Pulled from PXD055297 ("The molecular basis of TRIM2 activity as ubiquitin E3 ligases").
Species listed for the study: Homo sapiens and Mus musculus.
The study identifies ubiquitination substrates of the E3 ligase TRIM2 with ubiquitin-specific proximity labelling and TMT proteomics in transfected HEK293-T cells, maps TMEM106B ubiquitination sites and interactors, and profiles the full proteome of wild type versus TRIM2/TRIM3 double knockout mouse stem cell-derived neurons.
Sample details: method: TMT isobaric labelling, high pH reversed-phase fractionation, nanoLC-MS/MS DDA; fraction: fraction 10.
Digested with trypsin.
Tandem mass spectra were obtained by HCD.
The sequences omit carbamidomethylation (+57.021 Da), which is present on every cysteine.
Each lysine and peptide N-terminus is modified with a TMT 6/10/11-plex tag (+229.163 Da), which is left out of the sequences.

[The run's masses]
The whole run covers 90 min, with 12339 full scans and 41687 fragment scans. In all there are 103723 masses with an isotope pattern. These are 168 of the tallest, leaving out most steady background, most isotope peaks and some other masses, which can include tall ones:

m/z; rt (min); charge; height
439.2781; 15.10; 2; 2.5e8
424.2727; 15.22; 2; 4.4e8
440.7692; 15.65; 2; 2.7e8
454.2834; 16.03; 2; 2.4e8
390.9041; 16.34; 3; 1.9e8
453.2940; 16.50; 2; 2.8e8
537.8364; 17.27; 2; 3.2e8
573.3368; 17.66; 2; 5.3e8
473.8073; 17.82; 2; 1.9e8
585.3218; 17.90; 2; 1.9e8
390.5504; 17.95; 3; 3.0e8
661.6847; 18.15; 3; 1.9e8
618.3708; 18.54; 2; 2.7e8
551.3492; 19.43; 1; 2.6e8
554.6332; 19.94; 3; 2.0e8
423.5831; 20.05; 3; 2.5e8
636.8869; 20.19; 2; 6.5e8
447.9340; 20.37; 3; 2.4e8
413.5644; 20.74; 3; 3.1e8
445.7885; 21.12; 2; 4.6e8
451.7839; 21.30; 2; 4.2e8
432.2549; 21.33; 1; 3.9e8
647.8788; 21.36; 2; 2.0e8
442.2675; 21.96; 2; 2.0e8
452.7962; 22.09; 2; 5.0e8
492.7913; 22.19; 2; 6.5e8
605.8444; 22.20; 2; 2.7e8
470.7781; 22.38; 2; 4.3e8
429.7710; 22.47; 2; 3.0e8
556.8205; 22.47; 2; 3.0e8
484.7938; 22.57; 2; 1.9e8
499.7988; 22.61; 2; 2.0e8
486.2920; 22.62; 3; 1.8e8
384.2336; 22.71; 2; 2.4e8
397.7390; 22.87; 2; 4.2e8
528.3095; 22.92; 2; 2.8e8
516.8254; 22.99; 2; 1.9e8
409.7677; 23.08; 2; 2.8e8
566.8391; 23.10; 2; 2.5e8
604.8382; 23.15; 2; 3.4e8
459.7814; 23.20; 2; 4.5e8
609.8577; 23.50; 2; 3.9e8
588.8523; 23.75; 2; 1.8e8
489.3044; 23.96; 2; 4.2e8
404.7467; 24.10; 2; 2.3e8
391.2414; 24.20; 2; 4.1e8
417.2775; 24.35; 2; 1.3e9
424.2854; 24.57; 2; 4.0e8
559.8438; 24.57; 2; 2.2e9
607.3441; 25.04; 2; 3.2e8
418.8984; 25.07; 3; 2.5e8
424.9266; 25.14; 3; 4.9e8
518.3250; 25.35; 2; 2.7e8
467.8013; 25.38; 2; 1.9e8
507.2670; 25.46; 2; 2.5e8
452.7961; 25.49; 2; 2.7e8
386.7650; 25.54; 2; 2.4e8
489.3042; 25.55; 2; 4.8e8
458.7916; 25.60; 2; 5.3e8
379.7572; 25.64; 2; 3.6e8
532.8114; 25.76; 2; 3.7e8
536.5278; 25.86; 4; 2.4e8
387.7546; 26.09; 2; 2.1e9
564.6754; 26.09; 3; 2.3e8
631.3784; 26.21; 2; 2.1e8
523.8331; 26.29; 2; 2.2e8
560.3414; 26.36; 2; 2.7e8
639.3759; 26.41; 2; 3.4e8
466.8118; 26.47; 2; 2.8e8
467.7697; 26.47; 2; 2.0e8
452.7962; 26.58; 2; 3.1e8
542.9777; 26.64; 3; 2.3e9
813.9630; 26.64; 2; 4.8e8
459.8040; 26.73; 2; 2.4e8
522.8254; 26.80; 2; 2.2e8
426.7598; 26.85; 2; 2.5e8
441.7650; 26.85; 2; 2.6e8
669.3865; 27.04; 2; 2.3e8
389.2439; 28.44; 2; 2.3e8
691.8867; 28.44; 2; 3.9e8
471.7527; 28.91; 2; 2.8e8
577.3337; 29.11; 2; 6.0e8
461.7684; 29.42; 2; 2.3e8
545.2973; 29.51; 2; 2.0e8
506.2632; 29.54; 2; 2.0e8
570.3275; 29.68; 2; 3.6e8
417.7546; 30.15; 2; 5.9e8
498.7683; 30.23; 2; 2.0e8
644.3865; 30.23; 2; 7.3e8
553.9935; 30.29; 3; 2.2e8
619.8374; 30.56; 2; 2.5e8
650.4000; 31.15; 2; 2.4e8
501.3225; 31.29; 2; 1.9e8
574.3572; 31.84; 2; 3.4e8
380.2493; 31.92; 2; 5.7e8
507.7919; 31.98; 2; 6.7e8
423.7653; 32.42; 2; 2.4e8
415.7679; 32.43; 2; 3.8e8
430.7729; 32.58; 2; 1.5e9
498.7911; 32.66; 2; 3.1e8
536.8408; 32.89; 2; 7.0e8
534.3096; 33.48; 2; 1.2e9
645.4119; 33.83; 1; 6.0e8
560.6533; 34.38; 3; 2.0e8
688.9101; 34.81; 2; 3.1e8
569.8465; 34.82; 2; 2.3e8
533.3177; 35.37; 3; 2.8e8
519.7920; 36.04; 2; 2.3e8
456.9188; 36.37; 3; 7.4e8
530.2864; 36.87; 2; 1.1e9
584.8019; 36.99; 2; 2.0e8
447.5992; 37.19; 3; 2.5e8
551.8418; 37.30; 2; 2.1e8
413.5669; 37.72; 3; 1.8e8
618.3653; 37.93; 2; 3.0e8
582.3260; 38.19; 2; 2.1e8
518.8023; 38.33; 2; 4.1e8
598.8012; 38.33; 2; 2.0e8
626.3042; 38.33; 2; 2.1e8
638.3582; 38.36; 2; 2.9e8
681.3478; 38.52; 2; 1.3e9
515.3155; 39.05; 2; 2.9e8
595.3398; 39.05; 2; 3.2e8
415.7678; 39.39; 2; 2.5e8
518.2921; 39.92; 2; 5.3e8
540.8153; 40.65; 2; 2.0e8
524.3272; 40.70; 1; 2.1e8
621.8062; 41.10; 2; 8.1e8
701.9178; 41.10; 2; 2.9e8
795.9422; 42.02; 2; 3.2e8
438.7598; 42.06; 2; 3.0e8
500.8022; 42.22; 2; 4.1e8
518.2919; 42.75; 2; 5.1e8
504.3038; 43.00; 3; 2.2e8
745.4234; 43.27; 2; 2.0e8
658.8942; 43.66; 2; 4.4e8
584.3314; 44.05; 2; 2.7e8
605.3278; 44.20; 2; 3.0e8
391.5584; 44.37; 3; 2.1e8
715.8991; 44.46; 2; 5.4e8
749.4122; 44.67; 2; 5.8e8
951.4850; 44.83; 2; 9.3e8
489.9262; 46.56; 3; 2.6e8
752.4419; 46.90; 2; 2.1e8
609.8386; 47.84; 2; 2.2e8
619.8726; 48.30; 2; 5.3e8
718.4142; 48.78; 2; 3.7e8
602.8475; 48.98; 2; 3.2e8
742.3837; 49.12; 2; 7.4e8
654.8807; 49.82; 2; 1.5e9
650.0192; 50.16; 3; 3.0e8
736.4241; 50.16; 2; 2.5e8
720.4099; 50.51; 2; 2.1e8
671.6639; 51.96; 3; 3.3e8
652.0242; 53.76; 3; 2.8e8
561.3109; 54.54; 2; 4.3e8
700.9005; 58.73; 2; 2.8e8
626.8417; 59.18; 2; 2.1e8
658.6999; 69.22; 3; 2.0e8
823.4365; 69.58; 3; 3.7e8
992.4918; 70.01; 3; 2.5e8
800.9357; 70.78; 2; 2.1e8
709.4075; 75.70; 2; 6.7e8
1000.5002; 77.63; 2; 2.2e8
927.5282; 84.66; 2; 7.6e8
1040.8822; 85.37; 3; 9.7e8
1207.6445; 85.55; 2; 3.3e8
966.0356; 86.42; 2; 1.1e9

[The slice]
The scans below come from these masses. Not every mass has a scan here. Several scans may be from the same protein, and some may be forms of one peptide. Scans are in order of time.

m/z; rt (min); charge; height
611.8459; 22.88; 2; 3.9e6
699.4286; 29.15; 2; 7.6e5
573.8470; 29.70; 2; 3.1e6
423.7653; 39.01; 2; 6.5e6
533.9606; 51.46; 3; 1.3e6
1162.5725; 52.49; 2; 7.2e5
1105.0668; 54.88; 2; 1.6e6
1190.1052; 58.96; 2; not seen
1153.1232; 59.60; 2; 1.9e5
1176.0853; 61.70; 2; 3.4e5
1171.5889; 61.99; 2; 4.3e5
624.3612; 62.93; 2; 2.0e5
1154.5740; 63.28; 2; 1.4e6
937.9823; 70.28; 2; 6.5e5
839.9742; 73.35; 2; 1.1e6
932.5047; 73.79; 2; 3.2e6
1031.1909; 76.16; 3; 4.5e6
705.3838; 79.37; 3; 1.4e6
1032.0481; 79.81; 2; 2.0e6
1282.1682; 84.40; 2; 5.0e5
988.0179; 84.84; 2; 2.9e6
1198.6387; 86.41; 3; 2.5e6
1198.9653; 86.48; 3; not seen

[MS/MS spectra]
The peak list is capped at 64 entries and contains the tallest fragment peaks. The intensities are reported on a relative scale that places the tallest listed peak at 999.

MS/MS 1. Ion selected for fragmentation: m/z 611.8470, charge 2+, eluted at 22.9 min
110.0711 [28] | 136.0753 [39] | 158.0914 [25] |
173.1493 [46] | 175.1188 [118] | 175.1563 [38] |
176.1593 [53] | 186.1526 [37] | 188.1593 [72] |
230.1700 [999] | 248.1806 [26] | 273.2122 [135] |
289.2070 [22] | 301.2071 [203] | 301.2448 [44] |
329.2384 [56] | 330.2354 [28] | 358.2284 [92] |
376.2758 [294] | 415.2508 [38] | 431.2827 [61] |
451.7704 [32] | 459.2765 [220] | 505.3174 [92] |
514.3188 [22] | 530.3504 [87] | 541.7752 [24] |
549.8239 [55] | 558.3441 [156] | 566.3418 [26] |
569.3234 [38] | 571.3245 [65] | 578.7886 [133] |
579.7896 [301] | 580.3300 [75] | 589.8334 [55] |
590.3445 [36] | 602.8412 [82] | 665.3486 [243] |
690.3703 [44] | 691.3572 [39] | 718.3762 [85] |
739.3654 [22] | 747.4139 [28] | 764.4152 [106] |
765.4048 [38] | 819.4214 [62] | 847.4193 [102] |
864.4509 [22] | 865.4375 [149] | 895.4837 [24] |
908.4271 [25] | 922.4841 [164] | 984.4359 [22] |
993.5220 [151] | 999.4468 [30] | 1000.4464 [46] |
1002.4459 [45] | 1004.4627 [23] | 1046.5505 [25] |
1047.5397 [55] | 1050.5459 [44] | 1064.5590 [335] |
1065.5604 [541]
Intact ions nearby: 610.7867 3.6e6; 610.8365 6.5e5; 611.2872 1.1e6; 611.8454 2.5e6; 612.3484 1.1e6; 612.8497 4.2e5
Plausible peptides:
1) AGTVCEK 99%
Fragment annotation: 230.1700 is intact tag, 273.2122 is a1, 301.2071 is b1, 330.2354 is a2, 358.2284 is b2, 376.2758 is y1, 431.2827 is a3, 459.2765 is b3, 505.3174 is y2, 530.3504 is a4, 558.3441 is b4, 602.8412 is prec-H2O^2, 665.3486 is y3, 718.3762 is b5, 764.4152 is y4, 819.4214 is a6, 847.4193 is b6, 922.4841 is y6

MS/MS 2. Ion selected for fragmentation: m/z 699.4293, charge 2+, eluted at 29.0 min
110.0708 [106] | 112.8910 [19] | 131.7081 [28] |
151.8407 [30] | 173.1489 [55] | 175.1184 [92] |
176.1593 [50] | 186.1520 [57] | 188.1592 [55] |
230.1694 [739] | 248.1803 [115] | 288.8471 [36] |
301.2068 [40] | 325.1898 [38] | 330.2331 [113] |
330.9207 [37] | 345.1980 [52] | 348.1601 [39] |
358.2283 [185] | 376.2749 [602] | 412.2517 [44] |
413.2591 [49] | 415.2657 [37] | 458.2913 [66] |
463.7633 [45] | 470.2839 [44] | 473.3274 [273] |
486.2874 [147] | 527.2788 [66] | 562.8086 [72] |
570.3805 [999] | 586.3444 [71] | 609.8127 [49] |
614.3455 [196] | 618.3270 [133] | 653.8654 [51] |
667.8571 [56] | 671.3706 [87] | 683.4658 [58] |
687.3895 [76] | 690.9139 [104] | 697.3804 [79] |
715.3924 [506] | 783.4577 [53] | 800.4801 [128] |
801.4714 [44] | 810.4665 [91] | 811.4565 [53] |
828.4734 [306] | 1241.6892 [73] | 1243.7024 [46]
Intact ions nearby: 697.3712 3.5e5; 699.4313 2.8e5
Plausible peptides:
1) QQQTIPPK 99%
Fragment annotation: 230.1694 is intact tag, 330.2331 is a1, 358.2283 is b1, 376.2749 is y1, 458.2913 is a2, 473.3274 is y2, 486.2874 is b2, 570.3805 is y3, 586.3444 is a3, 614.3455 is b3, 683.4658 is y4, 690.9139 is prec-NH3^2, 697.3804 is b4-H2O, 715.3924 is b4, 800.4801 is a5, 810.4665 is b5-H2O, 811.4565 is b5-NH3, 828.4734 is b5

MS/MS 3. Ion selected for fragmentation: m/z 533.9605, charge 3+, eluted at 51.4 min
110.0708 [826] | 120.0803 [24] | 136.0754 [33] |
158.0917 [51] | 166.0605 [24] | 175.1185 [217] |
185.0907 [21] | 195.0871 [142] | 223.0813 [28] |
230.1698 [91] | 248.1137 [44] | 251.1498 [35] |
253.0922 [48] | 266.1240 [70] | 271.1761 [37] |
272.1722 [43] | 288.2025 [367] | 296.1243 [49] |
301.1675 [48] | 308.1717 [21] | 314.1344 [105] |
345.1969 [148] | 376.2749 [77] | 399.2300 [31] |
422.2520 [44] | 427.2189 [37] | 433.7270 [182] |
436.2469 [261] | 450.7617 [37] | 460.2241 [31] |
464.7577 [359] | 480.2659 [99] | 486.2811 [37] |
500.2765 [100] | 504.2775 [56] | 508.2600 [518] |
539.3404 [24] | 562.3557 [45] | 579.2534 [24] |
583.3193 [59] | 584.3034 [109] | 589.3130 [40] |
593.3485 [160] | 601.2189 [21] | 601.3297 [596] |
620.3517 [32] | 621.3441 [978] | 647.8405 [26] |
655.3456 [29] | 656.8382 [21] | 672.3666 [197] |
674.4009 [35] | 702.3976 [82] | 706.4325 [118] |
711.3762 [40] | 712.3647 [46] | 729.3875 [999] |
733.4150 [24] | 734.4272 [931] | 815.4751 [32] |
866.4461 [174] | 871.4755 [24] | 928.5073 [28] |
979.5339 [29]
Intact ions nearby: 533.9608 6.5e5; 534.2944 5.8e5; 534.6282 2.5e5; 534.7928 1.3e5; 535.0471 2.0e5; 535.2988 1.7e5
Plausible peptides:
1) DYLLHGAPSEIR 99%
Fragment annotation: 110.0708 is imm H, 136.0754 is imm Y, 158.0917 is y1-NH3, 175.1185 is y1, 185.0907 is PS internal, 195.0871 is HG internal, 230.1698 is intact tag, 251.1498 is LH internal, 266.1240 is HGA internal, 271.1761 is y2-NH3, 288.2025 is y2, 296.1243 is PSE-H2O internal, 301.1675 is y5^2, 308.1717 is LHG internal, 314.1344 is PSE internal, 345.1969 is b1, 399.2300 is y3-H2O, 427.2189 is PSEI internal, 433.7270 is y8^2, 436.2469 is b5^2, 464.7577 is b6^2, 480.2659 is a2, 500.2765 is b7^2, 504.2775 is y4, 508.2600 is b2, 583.3193 is y5-H2O, 584.3034 is y5-NH3, 593.3485 is a3, 601.3297 is y5, 621.3441 is b3, 647.8405 is b10-H2O^2, 655.3456 is y6-NH3, 656.8382 is b10^2, 672.3666 is y6, 706.4325 is a4, 711.3762 is y7-H2O, 712.3647 is y7-NH3, 729.3875 is y7, 734.4272 is b4, 866.4461 is y8, 928.5073 is b6, 979.5339 is y9

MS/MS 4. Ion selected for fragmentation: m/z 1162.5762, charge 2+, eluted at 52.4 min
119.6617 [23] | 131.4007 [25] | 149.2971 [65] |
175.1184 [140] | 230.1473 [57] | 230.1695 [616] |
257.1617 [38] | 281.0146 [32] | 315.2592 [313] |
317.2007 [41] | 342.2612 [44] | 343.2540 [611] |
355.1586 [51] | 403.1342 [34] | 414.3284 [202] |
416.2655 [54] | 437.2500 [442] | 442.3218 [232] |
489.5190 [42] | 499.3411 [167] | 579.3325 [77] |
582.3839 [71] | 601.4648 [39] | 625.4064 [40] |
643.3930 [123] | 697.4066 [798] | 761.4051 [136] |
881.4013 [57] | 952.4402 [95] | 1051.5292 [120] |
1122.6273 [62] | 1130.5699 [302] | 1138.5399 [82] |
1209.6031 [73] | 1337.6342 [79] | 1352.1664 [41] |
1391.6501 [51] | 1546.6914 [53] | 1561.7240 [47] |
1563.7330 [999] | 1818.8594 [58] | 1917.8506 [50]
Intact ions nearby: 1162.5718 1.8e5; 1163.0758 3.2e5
Plausible peptides:
1) LVGM(+15.99)DPEQASVANQSDYVR 99%
Fragment annotation: 175.1184 is y1, 230.1695 is intact tag, 257.1617 is y2-NH3, 315.2592 is a1, 343.2540 is b1, 355.1586 is PEQ internal, 414.3284 is a2, 437.2500 is y3, 442.3218 is b2, 499.3411 is b3, 697.4066 is b5-CH4SO, 761.4051 is b5, 881.4013 is y7, 952.4402 is y8, 1051.5292 is y9, 1130.5699 is prec-CH4SO^2, 1138.5399 is y10, 1209.6031 is y11, 1337.6342 is y12, 1546.6914 is y14-NH3, 1563.7330 is y14

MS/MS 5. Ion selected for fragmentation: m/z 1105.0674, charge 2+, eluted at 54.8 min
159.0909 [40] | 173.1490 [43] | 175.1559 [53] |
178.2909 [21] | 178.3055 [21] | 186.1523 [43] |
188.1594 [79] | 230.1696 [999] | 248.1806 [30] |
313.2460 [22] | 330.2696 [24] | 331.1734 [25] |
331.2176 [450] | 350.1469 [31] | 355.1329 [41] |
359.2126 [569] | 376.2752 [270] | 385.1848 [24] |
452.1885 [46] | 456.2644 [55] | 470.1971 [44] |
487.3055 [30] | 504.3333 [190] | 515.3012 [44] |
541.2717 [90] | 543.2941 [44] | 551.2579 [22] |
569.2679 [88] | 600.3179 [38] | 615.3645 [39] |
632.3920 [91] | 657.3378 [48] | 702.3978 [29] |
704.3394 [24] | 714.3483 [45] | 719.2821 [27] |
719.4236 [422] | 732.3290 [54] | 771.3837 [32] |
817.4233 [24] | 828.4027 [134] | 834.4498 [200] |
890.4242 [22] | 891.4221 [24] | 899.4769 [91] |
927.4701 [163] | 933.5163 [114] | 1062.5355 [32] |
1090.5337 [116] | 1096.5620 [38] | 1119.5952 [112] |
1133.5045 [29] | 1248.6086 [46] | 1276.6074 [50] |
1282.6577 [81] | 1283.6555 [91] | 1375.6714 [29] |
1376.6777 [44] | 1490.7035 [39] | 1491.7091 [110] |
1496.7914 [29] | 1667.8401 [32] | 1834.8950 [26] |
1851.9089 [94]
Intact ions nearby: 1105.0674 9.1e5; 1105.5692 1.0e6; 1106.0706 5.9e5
Plausible peptides:
1) EPSGGGGGVYWVDSQQK 99%
Fragment annotation: 159.0909 is imm W, 230.1696 is intact tag, 331.2176 is a1, 350.1469 is YW internal, 359.2126 is b1, 376.2752 is y1, 456.2644 is b2, 487.3055 is y2-NH3, 504.3333 is y2, 515.3012 is a3, 543.2941 is b3, 600.3179 is b4, 615.3645 is y3-NH3, 632.3920 is y3, 657.3378 is b5, 702.3978 is y4-NH3, 719.4236 is y4, 771.3837 is b7, 817.4233 is y5-NH3, 828.4027 is b8, 834.4498 is y5, 899.4769 is a9, 927.4701 is b9, 933.5163 is y6, 1062.5355 is a10, 1090.5337 is b10, 1096.5620 is prec-NH3^2, 1119.5952 is y7, 1276.6074 is b11, 1282.6577 is y8, 1283.6555 is y8 13C, 1375.6714 is b12, 1376.6777 is b12 13C, 1490.7035 is b13

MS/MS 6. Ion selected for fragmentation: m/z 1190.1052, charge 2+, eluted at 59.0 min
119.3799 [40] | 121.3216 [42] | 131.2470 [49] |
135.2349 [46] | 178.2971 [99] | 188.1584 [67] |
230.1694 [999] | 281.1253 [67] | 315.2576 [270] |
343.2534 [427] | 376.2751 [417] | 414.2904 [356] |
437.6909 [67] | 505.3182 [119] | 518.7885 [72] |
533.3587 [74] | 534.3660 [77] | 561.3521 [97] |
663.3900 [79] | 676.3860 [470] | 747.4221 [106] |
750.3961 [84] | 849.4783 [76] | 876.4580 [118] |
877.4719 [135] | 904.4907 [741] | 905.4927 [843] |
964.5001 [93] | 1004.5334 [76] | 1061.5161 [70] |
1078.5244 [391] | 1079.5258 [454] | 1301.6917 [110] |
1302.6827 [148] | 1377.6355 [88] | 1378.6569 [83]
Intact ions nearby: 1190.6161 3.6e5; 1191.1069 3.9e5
Plausible peptides:
1) IAFDAESDPSNVPGSGTEK 99%
Fragment annotation: 230.1694 is intact tag, 315.2576 is a1, 343.2534 is b1, 376.2751 is y1, 414.2904 is b2, 505.3182 is y2, 533.3587 is a3, 663.3900 is y4, 676.3860 is b4, 747.4221 is b5, 876.4580 is b6, 904.4907 is y7, 905.4927 is y7 13C, 1078.5244 is b8, 1079.5258 is b8 13C, 1301.6917 is y11

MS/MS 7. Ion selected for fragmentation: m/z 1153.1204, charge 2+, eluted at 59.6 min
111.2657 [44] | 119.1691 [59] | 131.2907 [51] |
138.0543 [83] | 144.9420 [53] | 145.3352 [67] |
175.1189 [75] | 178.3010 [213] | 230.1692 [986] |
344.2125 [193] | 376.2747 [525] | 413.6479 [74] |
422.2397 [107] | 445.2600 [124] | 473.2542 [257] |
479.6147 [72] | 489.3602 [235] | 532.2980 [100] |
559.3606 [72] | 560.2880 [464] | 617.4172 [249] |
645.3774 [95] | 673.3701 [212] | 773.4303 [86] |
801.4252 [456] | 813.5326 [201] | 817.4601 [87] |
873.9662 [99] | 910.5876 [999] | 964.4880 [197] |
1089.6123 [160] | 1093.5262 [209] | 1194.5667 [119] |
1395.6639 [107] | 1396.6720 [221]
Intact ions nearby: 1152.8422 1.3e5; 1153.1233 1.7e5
Plausible peptides:
1) NESLQYETSNPPVQLK 99%
Fragment annotation: 230.1692 is intact tag, 344.2125 is b1, 376.2747 is y1, 422.2397 is PPVQ internal, 445.2600 is a2, 473.2542 is b2, 489.3602 is y2, 532.2980 is a3, 560.2880 is b3, 617.4172 is y3, 645.3774 is a4, 673.3701 is b4, 773.4303 is a5, 801.4252 is b5, 813.5326 is y5, 910.5876 is y6, 964.4880 is b6, 1093.5262 is b7, 1194.5667 is b8, 1395.6639 is b10

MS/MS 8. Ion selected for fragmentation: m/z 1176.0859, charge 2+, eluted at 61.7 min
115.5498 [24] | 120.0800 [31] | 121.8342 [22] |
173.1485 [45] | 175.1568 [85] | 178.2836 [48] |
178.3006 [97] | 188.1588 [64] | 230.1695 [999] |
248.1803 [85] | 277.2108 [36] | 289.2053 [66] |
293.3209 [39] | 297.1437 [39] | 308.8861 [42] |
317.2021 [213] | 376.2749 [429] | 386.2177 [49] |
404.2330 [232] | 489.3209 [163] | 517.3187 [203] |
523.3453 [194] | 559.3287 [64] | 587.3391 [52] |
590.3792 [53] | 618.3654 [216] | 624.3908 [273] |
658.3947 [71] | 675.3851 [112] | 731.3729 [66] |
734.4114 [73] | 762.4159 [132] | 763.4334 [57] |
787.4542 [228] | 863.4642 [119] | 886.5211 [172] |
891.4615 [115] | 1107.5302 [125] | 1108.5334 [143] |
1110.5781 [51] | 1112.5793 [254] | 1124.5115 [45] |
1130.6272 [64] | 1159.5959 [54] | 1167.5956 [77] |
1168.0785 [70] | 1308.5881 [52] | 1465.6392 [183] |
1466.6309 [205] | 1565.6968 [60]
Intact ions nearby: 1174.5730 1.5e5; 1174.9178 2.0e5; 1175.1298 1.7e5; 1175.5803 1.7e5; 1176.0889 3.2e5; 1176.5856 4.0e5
Plausible peptides:
1) SSLTGSETDNEDVYTFK 99%
Fragment annotation: 120.0800 is imm F, 230.1695 is intact tag, 289.2053 is a1, 317.2021 is b1, 376.2749 is y1, 404.2330 is b2, 489.3209 is a3, 517.3187 is b3, 523.3453 is y2, 618.3654 is b4, 624.3908 is y3, 675.3851 is b5, 762.4159 is b6, 787.4542 is y4, 863.4642 is a7, 886.5211 is y5, 891.4615 is b7, 1107.5302 is b9, 1108.5334 is b9 13C, 1112.5793 is y7-H2O, 1465.6392 is b12, 1466.6309 is b12 13C

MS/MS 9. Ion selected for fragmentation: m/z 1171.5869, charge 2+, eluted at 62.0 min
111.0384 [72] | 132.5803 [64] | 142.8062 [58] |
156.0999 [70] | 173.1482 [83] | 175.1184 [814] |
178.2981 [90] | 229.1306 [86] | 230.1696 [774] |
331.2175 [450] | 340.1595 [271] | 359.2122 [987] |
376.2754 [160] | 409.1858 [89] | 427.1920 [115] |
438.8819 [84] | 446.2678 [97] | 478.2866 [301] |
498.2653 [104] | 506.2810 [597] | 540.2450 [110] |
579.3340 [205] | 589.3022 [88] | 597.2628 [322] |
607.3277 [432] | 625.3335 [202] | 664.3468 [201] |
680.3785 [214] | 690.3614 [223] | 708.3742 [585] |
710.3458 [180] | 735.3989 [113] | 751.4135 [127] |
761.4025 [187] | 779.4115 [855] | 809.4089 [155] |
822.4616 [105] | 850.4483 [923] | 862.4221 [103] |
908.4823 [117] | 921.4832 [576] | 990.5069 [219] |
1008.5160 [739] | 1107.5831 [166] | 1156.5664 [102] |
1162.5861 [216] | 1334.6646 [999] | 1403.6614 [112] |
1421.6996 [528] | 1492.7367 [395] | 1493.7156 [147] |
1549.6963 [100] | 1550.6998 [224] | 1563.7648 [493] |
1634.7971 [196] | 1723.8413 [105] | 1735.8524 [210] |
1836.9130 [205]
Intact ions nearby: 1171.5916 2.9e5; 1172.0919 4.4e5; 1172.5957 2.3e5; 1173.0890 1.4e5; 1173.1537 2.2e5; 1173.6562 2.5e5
Plausible peptides:
1) EFTTAAASPGGQSVVLGSYDR 90%
Fragment annotation: 175.1184 is y1, 230.1696 is intact tag, 331.2175 is a1, 340.1595 is PGGQ internal, 359.2122 is b1, 427.1920 is PGGQS internal, 478.2866 is a2, 506.2810 is b2, 540.2450 is y4, 579.3340 is a3, 597.2628 is y5, 607.3277 is b3, 680.3785 is a4, 690.3614 is b4-H2O, 708.3742 is b4, 710.3458 is y6, 751.4135 is a5, 761.4025 is b5-H2O, 779.4115 is b5, 809.4089 is y7, 850.4483 is b6, 908.4823 is y8, 921.4832 is b7, 990.5069 is b8-H2O, 1008.5160 is b8, 1162.5861 is b10, 1334.6646 is y13, 1421.6996 is y14, 1492.7367 is y15, 1563.7648 is y16, 1634.7971 is y17, 1735.8524 is y18, 1836.9130 is y19

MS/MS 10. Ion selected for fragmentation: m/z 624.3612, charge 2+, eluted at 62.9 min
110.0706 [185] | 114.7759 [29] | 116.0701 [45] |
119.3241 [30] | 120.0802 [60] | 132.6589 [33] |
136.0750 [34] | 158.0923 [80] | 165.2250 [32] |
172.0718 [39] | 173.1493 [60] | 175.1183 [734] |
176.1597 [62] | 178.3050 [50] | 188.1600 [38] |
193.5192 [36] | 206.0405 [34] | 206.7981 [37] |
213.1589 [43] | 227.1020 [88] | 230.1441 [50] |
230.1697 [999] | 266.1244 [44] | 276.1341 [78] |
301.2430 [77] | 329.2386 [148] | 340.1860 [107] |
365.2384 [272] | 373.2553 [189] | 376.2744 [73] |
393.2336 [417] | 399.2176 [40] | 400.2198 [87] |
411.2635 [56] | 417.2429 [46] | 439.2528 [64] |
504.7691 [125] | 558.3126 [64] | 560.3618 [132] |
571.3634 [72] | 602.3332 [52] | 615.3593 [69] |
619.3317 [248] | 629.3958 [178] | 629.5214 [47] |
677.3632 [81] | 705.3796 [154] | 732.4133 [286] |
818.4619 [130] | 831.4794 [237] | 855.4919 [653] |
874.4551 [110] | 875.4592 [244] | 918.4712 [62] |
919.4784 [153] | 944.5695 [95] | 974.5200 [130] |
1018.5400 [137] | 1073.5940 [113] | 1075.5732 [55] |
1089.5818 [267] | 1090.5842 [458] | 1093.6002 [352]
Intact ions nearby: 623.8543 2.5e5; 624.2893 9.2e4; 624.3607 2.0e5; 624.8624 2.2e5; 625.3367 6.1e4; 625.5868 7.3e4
Plausible peptides:
1) YPELVLER 95%
Fragment annotation: 136.0750 is imm Y, 158.0923 is y1-NH3, 175.1183 is y1, 230.1697 is intact tag, 340.1860 is PEL internal, 365.2384 is a1, 393.2336 is b1, 400.2198 is y3-NH3, 417.2429 is y3, 439.2528 is PELV internal, 615.3593 is prec-H2O^2, 619.3317 is b3, 629.3958 is y5, 732.4133 is b4, 831.4794 is b5, 855.4919 is y7, 944.5695 is b6, 1073.5940 is b7

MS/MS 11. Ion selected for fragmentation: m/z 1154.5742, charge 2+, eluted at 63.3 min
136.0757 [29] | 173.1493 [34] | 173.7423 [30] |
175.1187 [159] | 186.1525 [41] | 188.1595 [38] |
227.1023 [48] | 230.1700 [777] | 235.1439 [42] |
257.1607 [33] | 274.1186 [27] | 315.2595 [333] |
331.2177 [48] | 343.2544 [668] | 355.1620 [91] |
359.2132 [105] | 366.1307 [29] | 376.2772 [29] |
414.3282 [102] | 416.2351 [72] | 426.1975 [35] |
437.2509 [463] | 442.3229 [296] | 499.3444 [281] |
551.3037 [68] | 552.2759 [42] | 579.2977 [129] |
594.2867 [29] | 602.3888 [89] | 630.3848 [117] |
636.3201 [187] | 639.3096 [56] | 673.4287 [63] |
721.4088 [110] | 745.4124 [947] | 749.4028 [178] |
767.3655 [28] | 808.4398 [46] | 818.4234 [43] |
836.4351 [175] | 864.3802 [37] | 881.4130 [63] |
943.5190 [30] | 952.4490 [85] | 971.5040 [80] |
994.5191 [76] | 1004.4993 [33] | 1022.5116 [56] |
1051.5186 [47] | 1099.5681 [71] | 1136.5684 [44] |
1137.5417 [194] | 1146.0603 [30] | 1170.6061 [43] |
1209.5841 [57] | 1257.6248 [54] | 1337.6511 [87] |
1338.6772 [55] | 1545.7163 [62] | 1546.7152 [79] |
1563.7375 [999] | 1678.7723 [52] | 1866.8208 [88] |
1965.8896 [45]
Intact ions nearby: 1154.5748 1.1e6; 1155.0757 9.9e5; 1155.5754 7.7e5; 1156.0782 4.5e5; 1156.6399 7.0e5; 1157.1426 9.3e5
Compared with scan 4, the neutral mass is about 16.00 Da lighter. Shared peaks include that scan's y1, y3, y7, y8, y9, y11, y12 and y14. Moved by the same mass: scan 4's b5 to 745.4124.
Plausible peptides:
1) LVGMDPEQASVANQSDYVR 99%
Fragment annotation: 136.0757 is imm Y, 175.1187 is y1, 227.1023 is PE internal, 230.1700 is intact tag, 257.1607 is y2-NH3, 315.2595 is a1, 343.2544 is b1, 355.1620 is PEQ internal, 366.1307 is SDY internal, 414.3282 is a2, 426.1975 is PEQA internal, 437.2509 is y3, 442.3229 is b2, 499.3444 is b3, 552.2759 is y4, 602.3888 is a4, 630.3848 is b4, 639.3096 is y5, 745.4124 is b5, 767.3655 is y6, 864.3802 is y7-NH3, 881.4130 is y7, 952.4490 is y8, 971.5040 is b7, 1051.5186 is y9, 1099.5681 is b8, 1146.0603 is prec-NH3^2, 1170.6061 is b9, 1209.5841 is y11, 1257.6248 is b10, 1337.6511 is y12, 1545.7163 is y14-H2O, 1546.7152 is y14-NH3, 1563.7375 is y14, 1678.7723 is y15, 1866.8208 is y17, 1965.8896 is y18

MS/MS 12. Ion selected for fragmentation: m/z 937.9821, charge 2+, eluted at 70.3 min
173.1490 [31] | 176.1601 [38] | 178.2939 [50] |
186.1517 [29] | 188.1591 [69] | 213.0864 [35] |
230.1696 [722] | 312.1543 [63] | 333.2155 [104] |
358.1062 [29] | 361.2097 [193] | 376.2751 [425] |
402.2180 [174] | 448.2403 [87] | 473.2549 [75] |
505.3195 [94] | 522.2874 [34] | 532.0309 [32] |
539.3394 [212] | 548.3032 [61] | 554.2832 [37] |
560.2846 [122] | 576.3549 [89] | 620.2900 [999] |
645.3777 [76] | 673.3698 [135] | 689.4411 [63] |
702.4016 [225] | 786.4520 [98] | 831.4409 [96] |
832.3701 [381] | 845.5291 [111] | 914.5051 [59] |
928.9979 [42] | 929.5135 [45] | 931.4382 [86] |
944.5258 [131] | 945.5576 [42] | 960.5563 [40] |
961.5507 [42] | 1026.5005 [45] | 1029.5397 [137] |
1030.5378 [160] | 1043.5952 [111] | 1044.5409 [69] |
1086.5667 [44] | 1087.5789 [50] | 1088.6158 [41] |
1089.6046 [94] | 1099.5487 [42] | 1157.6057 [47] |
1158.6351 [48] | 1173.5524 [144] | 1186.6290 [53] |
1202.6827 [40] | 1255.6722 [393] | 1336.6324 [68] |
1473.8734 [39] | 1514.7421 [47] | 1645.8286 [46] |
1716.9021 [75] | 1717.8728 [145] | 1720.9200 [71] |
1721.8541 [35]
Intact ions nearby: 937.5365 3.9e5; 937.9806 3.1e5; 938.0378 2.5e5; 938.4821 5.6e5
Plausible peptides:
1) MSGDPDVLEYYK 99%
Fragment annotation: 213.0864 is DP internal, 230.1696 is intact tag, 312.1543 is PDV internal, 333.2155 is a1, 361.2097 is b1, 376.2751 is y1, 448.2403 is b2, 539.3394 is y2, 554.2832 is PDVLE internal, 620.2900 is b4, 702.4016 is y3, 831.4409 is y4, 832.3701 is b6, 931.4382 is b7, 944.5258 is y5, 1026.5005 is b8-H2O, 1043.5952 is y6, 1158.6351 is y7, 1173.5524 is b9, 1255.6722 is y8, 1336.6324 is b10, 1514.7421 is y11
Likely interfering peptide: GDASLLQDGVLAEK (2+), giving 402.2180 is b2, 473.2549 is b3, 505.3195 is y2, 560.2846 is b4, 576.3549 is y3, 673.3698 is b5, 689.4411 is y4, 786.4520 is b6, 845.5291 is y6, 960.5563 is y7, 1029.5397 is b8, 1086.5667 is b9, 1088.6158 is y8

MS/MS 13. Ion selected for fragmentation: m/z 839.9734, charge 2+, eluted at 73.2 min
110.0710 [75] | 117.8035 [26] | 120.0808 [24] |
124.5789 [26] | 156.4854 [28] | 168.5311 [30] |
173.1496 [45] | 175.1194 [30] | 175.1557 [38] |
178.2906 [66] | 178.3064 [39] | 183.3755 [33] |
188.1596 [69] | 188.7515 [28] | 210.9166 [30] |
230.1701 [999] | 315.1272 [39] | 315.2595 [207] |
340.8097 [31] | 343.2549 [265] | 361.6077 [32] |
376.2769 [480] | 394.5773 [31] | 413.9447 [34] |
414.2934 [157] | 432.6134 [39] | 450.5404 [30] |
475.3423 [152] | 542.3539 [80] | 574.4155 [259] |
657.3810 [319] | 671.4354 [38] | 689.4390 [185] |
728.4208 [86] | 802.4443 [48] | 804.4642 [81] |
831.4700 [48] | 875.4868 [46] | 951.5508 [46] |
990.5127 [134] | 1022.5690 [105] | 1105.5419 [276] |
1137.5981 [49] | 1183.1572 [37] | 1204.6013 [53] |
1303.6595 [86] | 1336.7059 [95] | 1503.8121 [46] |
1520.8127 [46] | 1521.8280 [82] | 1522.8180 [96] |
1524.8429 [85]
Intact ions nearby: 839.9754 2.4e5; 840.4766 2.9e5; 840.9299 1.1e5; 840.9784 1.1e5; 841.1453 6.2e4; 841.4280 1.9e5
Plausible peptides:
1) IAQDAFDDVVK 99%
Fragment annotation: 120.0808 is imm F, 230.1701 is intact tag, 315.2595 is a1, 343.2549 is b1, 376.2769 is y1, 414.2934 is b2, 475.3423 is y2, 542.3539 is b3, 574.4155 is y3, 657.3810 is b4, 671.4354 is y4-H2O, 689.4390 is y4, 728.4208 is b5, 804.4642 is y5, 831.4700 is prec-NH3^2, 875.4868 is b6, 951.5508 is y6, 990.5127 is b7, 1022.5690 is y7, 1105.5419 is b8, 1137.5981 is y8, 1204.6013 is b9, 1303.6595 is b10, 1336.7059 is y10

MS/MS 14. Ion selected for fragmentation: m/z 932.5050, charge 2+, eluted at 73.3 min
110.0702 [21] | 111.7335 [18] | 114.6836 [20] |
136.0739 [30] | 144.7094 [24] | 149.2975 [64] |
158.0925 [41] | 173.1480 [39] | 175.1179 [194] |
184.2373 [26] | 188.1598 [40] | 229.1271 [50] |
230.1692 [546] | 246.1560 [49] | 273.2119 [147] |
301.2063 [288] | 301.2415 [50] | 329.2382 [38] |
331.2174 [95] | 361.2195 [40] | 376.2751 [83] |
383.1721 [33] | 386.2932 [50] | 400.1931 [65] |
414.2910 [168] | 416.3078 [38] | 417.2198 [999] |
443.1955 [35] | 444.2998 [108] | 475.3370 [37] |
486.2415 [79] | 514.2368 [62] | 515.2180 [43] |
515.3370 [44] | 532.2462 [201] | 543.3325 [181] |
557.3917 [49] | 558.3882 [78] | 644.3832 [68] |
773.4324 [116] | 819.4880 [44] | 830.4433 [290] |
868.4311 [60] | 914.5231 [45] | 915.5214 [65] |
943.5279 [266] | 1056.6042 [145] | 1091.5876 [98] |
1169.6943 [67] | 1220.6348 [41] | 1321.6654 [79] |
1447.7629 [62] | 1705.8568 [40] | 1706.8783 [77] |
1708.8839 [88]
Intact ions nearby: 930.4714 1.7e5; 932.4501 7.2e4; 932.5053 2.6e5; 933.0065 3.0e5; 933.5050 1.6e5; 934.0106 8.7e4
Plausible peptides:
1) ALETEGLLLYN(+0.98)GNAR 99%
Fragment annotation: 136.0739 is imm Y, 158.0925 is y1-NH3, 175.1179 is y1, 229.1271 is y2-NH3, 230.1692 is intact tag, 246.1560 is y2, 273.2119 is a1, 301.2063 is b1, 386.2932 is a2, 400.1931 is y4-NH3, 414.2910 is b2, 417.2198 is y4, 515.2180 is y5-NH3, 515.3370 is a3, 532.2462 is y5, 543.3325 is b3, 644.3832 is b4, 773.4324 is b5, 830.4433 is b6, 943.5279 is b7, 1056.6042 is b8, 1091.5876 is y10, 1169.6943 is b9, 1220.6348 is y11, 1321.6654 is y12

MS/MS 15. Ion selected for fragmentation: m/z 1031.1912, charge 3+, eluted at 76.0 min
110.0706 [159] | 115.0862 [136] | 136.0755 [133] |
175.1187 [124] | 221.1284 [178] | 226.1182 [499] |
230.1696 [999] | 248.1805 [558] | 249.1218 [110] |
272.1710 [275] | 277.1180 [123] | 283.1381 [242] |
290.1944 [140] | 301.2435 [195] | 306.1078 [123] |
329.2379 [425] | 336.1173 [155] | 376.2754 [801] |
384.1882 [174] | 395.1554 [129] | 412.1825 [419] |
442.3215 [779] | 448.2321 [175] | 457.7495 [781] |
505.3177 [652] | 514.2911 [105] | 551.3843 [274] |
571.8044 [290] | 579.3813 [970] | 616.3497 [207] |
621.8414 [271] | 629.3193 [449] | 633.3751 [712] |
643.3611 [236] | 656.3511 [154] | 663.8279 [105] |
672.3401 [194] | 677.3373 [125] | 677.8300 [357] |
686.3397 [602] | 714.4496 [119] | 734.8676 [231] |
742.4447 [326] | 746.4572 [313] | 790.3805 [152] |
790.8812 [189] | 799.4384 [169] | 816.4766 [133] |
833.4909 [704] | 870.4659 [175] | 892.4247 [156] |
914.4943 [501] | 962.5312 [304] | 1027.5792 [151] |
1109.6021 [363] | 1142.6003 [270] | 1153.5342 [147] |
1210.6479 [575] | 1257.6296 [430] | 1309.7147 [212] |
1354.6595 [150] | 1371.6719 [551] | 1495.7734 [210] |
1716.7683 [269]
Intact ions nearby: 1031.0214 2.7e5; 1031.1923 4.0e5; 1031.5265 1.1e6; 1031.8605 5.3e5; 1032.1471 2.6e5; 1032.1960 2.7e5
Plausible peptides:
1) VLHYGDLDDNPQGEVTFESLQEK 99%
Fragment annotation: 110.0706 is imm H, 136.0755 is imm Y, 221.1284 is TF-CO internal, 226.1182 is PQ internal, 230.1696 is intact tag, 249.1218 is TF internal, 277.1180 is FE internal, 283.1381 is PQG internal, 290.1944 is b3^2, 301.2435 is a1, 329.2379 is b1, 336.1173 is YGD internal, 376.2754 is y1, 412.1825 is PQGE internal, 442.3215 is b2, 457.7495 is b6^2, 505.3177 is y2, 514.2911 is b7^2, 551.3843 is a3, 571.8044 is b8^2, 579.3813 is b3, 616.3497 is y3-NH3, 629.3193 is b9^2, 633.3751 is y3, 677.3373 is b10-H2O^2, 677.8300 is b10-NH3^2, 686.3397 is b10^2, 714.4496 is a4, 734.8676 is b11^2, 742.4447 is b4, 746.4572 is y4, 790.3805 is b12-NH3^2, 790.8812 is b12-NH3^2 13C, 833.4909 is y5, 914.4943 is b6, 962.5312 is y6, 1027.5792 is b7, 1109.6021 is y7, 1142.6003 is b8, 1210.6479 is y8, 1257.6296 is b9, 1309.7147 is y9, 1371.6719 is b10, 1495.7734 is y11

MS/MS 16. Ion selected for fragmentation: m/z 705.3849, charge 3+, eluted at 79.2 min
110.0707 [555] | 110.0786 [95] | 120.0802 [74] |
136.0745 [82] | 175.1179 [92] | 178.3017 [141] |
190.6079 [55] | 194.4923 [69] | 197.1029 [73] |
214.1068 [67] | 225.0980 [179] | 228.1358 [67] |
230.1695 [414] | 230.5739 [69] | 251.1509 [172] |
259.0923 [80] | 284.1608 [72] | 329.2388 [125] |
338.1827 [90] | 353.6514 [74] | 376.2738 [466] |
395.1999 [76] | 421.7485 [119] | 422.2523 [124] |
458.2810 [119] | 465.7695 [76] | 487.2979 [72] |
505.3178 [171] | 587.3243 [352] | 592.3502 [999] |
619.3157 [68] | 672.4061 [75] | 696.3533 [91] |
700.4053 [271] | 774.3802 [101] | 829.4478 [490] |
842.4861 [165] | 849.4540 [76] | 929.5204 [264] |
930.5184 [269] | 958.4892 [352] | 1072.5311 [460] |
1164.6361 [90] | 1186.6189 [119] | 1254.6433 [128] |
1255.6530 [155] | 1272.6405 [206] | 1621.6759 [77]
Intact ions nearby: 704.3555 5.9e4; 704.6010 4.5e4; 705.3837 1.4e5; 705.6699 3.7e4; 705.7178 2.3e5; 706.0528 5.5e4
Plausible peptides:
1) VEELEENISHLSEK 99%
Fragment annotation: 110.0707 is imm H, 197.1029 is SH-CO internal, 225.0980 is SH internal, 230.1695 is intact tag, 251.1509 is HL internal, 259.0923 is EE internal, 329.2388 is b1, 338.1827 is ISH internal, 376.2738 is y1, 421.7485 is y5^2, 422.2523 is y5^2 13C, 458.2810 is b2, 505.3178 is y2, 587.3243 is b3, 592.3502 is y3, 672.4061 is a4, 696.3533 is b10-H2O^2, 700.4053 is b4, 829.4478 is b5, 842.4861 is y5, 929.5204 is y6, 930.5184 is y6 13C, 958.4892 is b6, 1072.5311 is b7, 1254.6433 is b9-H2O, 1255.6530 is b9-H2O 13C, 1272.6405 is b9

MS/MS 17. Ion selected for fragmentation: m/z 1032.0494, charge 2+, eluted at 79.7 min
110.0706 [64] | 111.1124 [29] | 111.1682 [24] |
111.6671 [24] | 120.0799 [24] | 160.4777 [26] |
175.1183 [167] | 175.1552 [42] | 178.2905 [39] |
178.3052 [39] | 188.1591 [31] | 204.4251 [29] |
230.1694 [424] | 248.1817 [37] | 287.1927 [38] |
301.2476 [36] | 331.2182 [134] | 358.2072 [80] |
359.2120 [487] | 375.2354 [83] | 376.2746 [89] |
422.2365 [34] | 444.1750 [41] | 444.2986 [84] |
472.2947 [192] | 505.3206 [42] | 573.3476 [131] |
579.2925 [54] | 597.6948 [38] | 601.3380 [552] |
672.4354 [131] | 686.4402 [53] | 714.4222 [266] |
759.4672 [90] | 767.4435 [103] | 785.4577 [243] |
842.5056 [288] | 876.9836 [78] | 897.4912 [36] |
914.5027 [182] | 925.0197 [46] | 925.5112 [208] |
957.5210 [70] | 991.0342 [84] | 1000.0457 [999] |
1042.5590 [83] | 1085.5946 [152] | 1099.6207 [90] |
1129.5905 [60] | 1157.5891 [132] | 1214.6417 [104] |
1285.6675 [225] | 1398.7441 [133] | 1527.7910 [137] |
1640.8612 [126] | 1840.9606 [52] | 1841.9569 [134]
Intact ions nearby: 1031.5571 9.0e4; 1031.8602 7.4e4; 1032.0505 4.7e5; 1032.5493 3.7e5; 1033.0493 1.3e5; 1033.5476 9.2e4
Plausible peptides:
1) EIEIAEQDM(+15.99)SALISLR 99%
Fragment annotation: 175.1183 is y1, 230.1694 is intact tag, 331.2182 is a1, 358.2072 is y3-NH3, 359.2120 is b1, 375.2354 is y3, 444.1750 is AEQD internal, 444.2986 is a2, 472.2947 is b2, 573.3476 is a3, 601.3380 is b3, 672.4354 is y6, 714.4222 is b4, 759.4672 is y7, 767.4435 is b5-H2O, 785.4577 is b5, 842.5056 is y8-CH4SO, 914.5027 is b6, 1000.0457 is prec-CH4SO^2, 1042.5590 is b7, 1085.5946 is y10-CH4SO, 1129.5905 is a8, 1157.5891 is b8, 1214.6417 is y11-CH4SO, 1285.6675 is y12-CH4SO, 1527.7910 is y14-CH4SO

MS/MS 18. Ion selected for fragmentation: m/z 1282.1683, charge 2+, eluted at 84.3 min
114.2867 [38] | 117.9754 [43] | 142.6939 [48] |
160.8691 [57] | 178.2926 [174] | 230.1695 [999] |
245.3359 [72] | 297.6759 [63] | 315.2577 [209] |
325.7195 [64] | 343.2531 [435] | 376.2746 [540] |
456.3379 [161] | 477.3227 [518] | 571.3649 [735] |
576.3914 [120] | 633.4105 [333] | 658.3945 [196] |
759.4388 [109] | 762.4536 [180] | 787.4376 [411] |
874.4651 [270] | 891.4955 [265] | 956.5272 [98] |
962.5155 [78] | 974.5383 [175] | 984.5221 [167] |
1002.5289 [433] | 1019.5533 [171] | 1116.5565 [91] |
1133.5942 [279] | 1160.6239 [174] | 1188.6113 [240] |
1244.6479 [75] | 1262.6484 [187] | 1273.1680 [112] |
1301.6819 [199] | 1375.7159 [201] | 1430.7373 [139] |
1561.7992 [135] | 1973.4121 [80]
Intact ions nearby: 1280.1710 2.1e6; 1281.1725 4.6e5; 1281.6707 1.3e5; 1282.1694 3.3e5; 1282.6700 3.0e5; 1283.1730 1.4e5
Plausible peptides:
1) LLDSESQWLENGAEEGVTK 99%
Fragment annotation: 230.1695 is intact tag, 315.2577 is a1, 343.2531 is b1, 376.2746 is y1, 456.3379 is b2, 477.3227 is y2, 571.3649 is b3, 576.3914 is y3, 633.4105 is y4, 658.3945 is b4, 759.4388 is a5, 762.4536 is y5, 787.4376 is b5, 874.4651 is b6, 891.4955 is y6, 974.5383 is a7, 984.5221 is b7-H2O, 1002.5289 is b7, 1019.5533 is y8, 1133.5942 is y9, 1188.6113 is b8, 1262.6484 is y10, 1273.1680 is prec-H2O^2, 1301.6819 is b9, 1375.7159 is y11, 1430.7373 is b10, 1561.7992 is y12

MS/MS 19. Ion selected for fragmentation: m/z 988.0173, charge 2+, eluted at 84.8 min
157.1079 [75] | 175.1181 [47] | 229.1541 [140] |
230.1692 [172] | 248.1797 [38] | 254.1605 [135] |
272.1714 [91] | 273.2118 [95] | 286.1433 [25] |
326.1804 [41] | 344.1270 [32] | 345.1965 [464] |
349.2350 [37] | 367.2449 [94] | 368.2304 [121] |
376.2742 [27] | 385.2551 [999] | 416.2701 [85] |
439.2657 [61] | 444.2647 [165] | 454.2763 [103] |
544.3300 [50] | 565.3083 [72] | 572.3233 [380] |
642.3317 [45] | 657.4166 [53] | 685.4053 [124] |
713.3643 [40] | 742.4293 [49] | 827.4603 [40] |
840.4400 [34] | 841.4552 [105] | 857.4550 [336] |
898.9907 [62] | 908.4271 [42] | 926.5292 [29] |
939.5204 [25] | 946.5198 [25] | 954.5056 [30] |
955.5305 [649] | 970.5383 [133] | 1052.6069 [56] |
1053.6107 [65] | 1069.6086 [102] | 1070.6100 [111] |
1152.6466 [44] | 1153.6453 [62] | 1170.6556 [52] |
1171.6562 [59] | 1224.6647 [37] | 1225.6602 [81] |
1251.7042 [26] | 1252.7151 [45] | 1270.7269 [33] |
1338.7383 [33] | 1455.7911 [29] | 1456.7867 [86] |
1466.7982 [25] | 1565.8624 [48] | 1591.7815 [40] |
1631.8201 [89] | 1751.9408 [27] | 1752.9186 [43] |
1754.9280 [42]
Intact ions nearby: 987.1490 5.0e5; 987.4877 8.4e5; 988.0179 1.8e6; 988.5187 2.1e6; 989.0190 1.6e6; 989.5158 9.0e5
Plausible peptides:
1) DPAEALQLPMDYVQR 70%
2) GQGERATTSGAERTAPR via the M+1 peak 15%
Fragment annotation, taking the likeliest candidate: 157.1079 is y1-H2O, 175.1181 is y1, 230.1692 is intact tag, 345.1965 is b1, 565.3083 is y4, 642.3317 is b4, 713.3643 is b5, 908.4271 is y7, 954.5056 is b7

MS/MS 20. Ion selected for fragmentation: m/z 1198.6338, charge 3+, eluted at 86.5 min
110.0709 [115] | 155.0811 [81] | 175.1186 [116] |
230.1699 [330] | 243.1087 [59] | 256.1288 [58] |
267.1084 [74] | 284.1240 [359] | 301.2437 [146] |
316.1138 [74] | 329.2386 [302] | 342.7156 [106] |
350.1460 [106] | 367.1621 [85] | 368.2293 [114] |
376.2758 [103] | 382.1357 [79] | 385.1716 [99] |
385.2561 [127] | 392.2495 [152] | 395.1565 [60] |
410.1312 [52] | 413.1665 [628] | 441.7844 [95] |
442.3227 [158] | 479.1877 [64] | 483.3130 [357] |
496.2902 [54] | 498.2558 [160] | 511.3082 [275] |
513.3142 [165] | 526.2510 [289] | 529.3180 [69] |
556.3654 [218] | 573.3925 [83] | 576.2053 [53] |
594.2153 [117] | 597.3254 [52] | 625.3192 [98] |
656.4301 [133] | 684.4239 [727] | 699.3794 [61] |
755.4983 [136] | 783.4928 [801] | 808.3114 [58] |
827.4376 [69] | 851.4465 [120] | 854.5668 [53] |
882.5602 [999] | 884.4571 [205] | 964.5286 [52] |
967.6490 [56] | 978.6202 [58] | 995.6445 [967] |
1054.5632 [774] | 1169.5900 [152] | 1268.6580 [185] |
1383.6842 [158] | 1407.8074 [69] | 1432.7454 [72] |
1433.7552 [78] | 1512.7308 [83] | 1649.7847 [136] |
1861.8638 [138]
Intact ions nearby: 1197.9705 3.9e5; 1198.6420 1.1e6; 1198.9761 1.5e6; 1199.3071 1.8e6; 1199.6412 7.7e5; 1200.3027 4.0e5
Plausible peptides:
1) VLNQVVLPGEELVLPDHEDVDGLGGAGEQPLR 99%
Fragment annotation: 110.0709 is imm H, 155.0811 is PG internal, 175.1186 is y1, 230.1699 is intact tag, 243.1087 is NQ internal, 267.1084 is HE internal, 284.1240 is PGE internal, 301.2437 is a1, 316.1138 is GEE internal, 329.2386 is b1, 350.1460 is PDH internal, 368.2293 is y3-NH3, 382.1357 is DHE internal, 385.2561 is y3, 413.1665 is PGEE internal, 442.3227 is b2, 479.1877 is PDHE internal, 496.2902 is y4-NH3, 513.3142 is y4, 526.2510 is PGEEL internal, 556.3654 is b3, 594.2153 is PDHED internal, 625.3192 is PGEELV internal, 656.4301 is a4, 684.4239 is b4, 699.3794 is y6, 755.4983 is a5, 783.4928 is b5, 827.4376 is y8, 854.5668 is a6, 882.5602 is b6, 884.4571 is y9, 967.6490 is a7, 978.6202 is b7-NH3, 995.6445 is b7, 1054.5632 is y11, 1169.5900 is y12, 1268.6580 is y13, 1383.6842 is y14, 1407.8074 is b11, 1512.7308 is y15, 1649.7847 is y16, 1861.8638 is y18

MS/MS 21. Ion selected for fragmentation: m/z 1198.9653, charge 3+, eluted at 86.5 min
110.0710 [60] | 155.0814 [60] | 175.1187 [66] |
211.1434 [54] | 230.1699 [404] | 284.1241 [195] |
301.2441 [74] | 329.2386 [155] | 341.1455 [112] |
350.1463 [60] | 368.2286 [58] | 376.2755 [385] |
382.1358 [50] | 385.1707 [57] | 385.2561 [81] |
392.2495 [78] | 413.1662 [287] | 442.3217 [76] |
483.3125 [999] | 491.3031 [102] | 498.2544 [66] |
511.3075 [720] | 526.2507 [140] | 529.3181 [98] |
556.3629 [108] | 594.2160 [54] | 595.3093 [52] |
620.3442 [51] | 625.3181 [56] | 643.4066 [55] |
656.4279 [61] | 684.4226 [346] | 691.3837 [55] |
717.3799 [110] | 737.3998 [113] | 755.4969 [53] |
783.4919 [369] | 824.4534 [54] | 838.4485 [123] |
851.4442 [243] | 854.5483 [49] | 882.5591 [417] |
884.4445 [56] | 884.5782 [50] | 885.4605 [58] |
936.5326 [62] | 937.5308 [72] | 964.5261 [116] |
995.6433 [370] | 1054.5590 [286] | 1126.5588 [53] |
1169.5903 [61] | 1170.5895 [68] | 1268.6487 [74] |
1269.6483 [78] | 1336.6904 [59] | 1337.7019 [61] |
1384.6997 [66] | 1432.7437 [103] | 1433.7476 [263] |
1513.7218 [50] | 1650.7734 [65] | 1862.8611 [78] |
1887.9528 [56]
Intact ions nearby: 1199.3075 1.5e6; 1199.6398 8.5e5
Plausible peptides:
1) VLNQVVLPGEELVLPDHEDVDGLGGAGEQPLR via the M+1 peak 80%
2) VLNQVVLPGEELVLPDHEDVDGLGGAGEQ(+0.98)PLR 10%
Fragment annotation, taking the likeliest candidate: 110.0710 is imm H, 175.1187 is y1, 230.1699 is intact tag, 284.1241 is PGE internal, 301.2441 is a1, 329.2386 is b1, 350.1463 is PDH internal, 368.2286 is y3-NH3, 382.1358 is DHE internal, 385.2561 is y3, 413.1662 is PGEE internal, 442.3217 is b2, 526.2507 is PGEEL internal, 556.3629 is b3, 594.2160 is PDHED internal, 625.3181 is PGEELV internal, 656.4279 is a4, 684.4226 is b4, 755.4969 is a5, 783.4919 is b5, 882.5591 is b6, 995.6433 is b7, 1054.5590 is y11, 1169.5903 is y12, 1170.5895 is y12 13C, 1268.6487 is y13, 1269.6483 is y13 13C

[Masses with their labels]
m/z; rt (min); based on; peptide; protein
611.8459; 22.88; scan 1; AGTVCEK; Agrn
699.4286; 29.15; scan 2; QQQTIPPK; Agrn
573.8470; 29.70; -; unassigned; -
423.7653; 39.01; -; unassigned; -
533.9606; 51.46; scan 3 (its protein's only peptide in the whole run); DYLLHGAPSEIR; Dipk1a (rests on one peptide)
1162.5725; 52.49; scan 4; LVGM(+15.99)DPEQASVANQSDYVR; Zdhhc20
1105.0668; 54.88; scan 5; EPSGGGGGVYWVDSQQK; Exosc3
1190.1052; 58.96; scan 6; IAFDAESDPSNVPGSGTEK; Elmo2
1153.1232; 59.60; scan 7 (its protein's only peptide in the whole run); NESLQYETSNPPVQLK; Lcorl (rests on one peptide)
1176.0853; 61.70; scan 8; SSLTGSETDNEDVYTFK; Gab2
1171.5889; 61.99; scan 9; EFTTAAASPGGQSVVLGSYDR; Ift172
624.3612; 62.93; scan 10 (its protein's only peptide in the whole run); YPELVLER; PCDHGA3 (or a close relative) (rests on one peptide)
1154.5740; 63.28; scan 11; LVGMDPEQASVANQSDYVR; Zdhhc20
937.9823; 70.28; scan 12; MSGDPDVLEYYK; Gab2
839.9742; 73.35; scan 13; IAQDAFDDVVK; Fmnl2
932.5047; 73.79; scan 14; ALETEGLLLYN(+0.98)GNAR; Agrn
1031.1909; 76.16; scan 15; VLHYGDLDDNPQGEVTFESLQEK; Elmo2
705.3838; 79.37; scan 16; VEELEENISHLSEK; Fmnl2
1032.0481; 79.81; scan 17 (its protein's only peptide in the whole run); EIEIAEQDM(+15.99)SALISLR; Ahcyl1 (rests on one peptide)
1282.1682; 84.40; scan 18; LLDSESQWLENGAEEGVTK; Zdhhc20
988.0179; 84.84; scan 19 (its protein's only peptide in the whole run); DPAEALQLPMDYVQR (uncertain); FARSA, if the peptide is right (rests on one peptide)
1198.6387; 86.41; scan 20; VLNQVVLPGEELVLPDHEDVDGLGGAGEQPLR; Exosc3
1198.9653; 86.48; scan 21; VLNQVVLPGEELVLPDHEDVDGLGGAGEQPLR via the M+1 peak (uncertain); Exosc3

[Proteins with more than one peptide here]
- Scans 1, 2 and 14: 3 peptides of Agrin (Agrn, A2ASQ1). These scans cover residues 344-351, 1244-1250 and 1284-1298 of its 1950 residues.
- Scans 4, 11 and 18: 2 peptides of Palmitoyltransferase ZDHHC20 (Zdhhc20, Q5Y5T1). These scans cover residues 311-329 and 349-367 of its 380 residues.
- Scans 5, 20 and 21: 2 peptides of Exosome complex component RRP40 (Exosc3, Q7TQK4). These scans cover residues 23-54 and 90-106 of its 274 residues.
- Scans 6 and 15: 2 peptides of Engulfment and cell motility protein 2 (Elmo2, Q8BHL5). These scans cover residues 334-352 and 590-612 of its 732 residues.
- Scans 8 and 12: 2 peptides of GRB2-associated-binding protein 2 (Gab2, Q9Z1S8). These scans cover residues 41-52 and 277-293 of its 665 residues.
- Scans 13 and 16: 2 peptides of Formin-like protein 2 (Fmnl2, A2APV2). These scans cover residues 395-408 and 945-955 of its 1086 residues.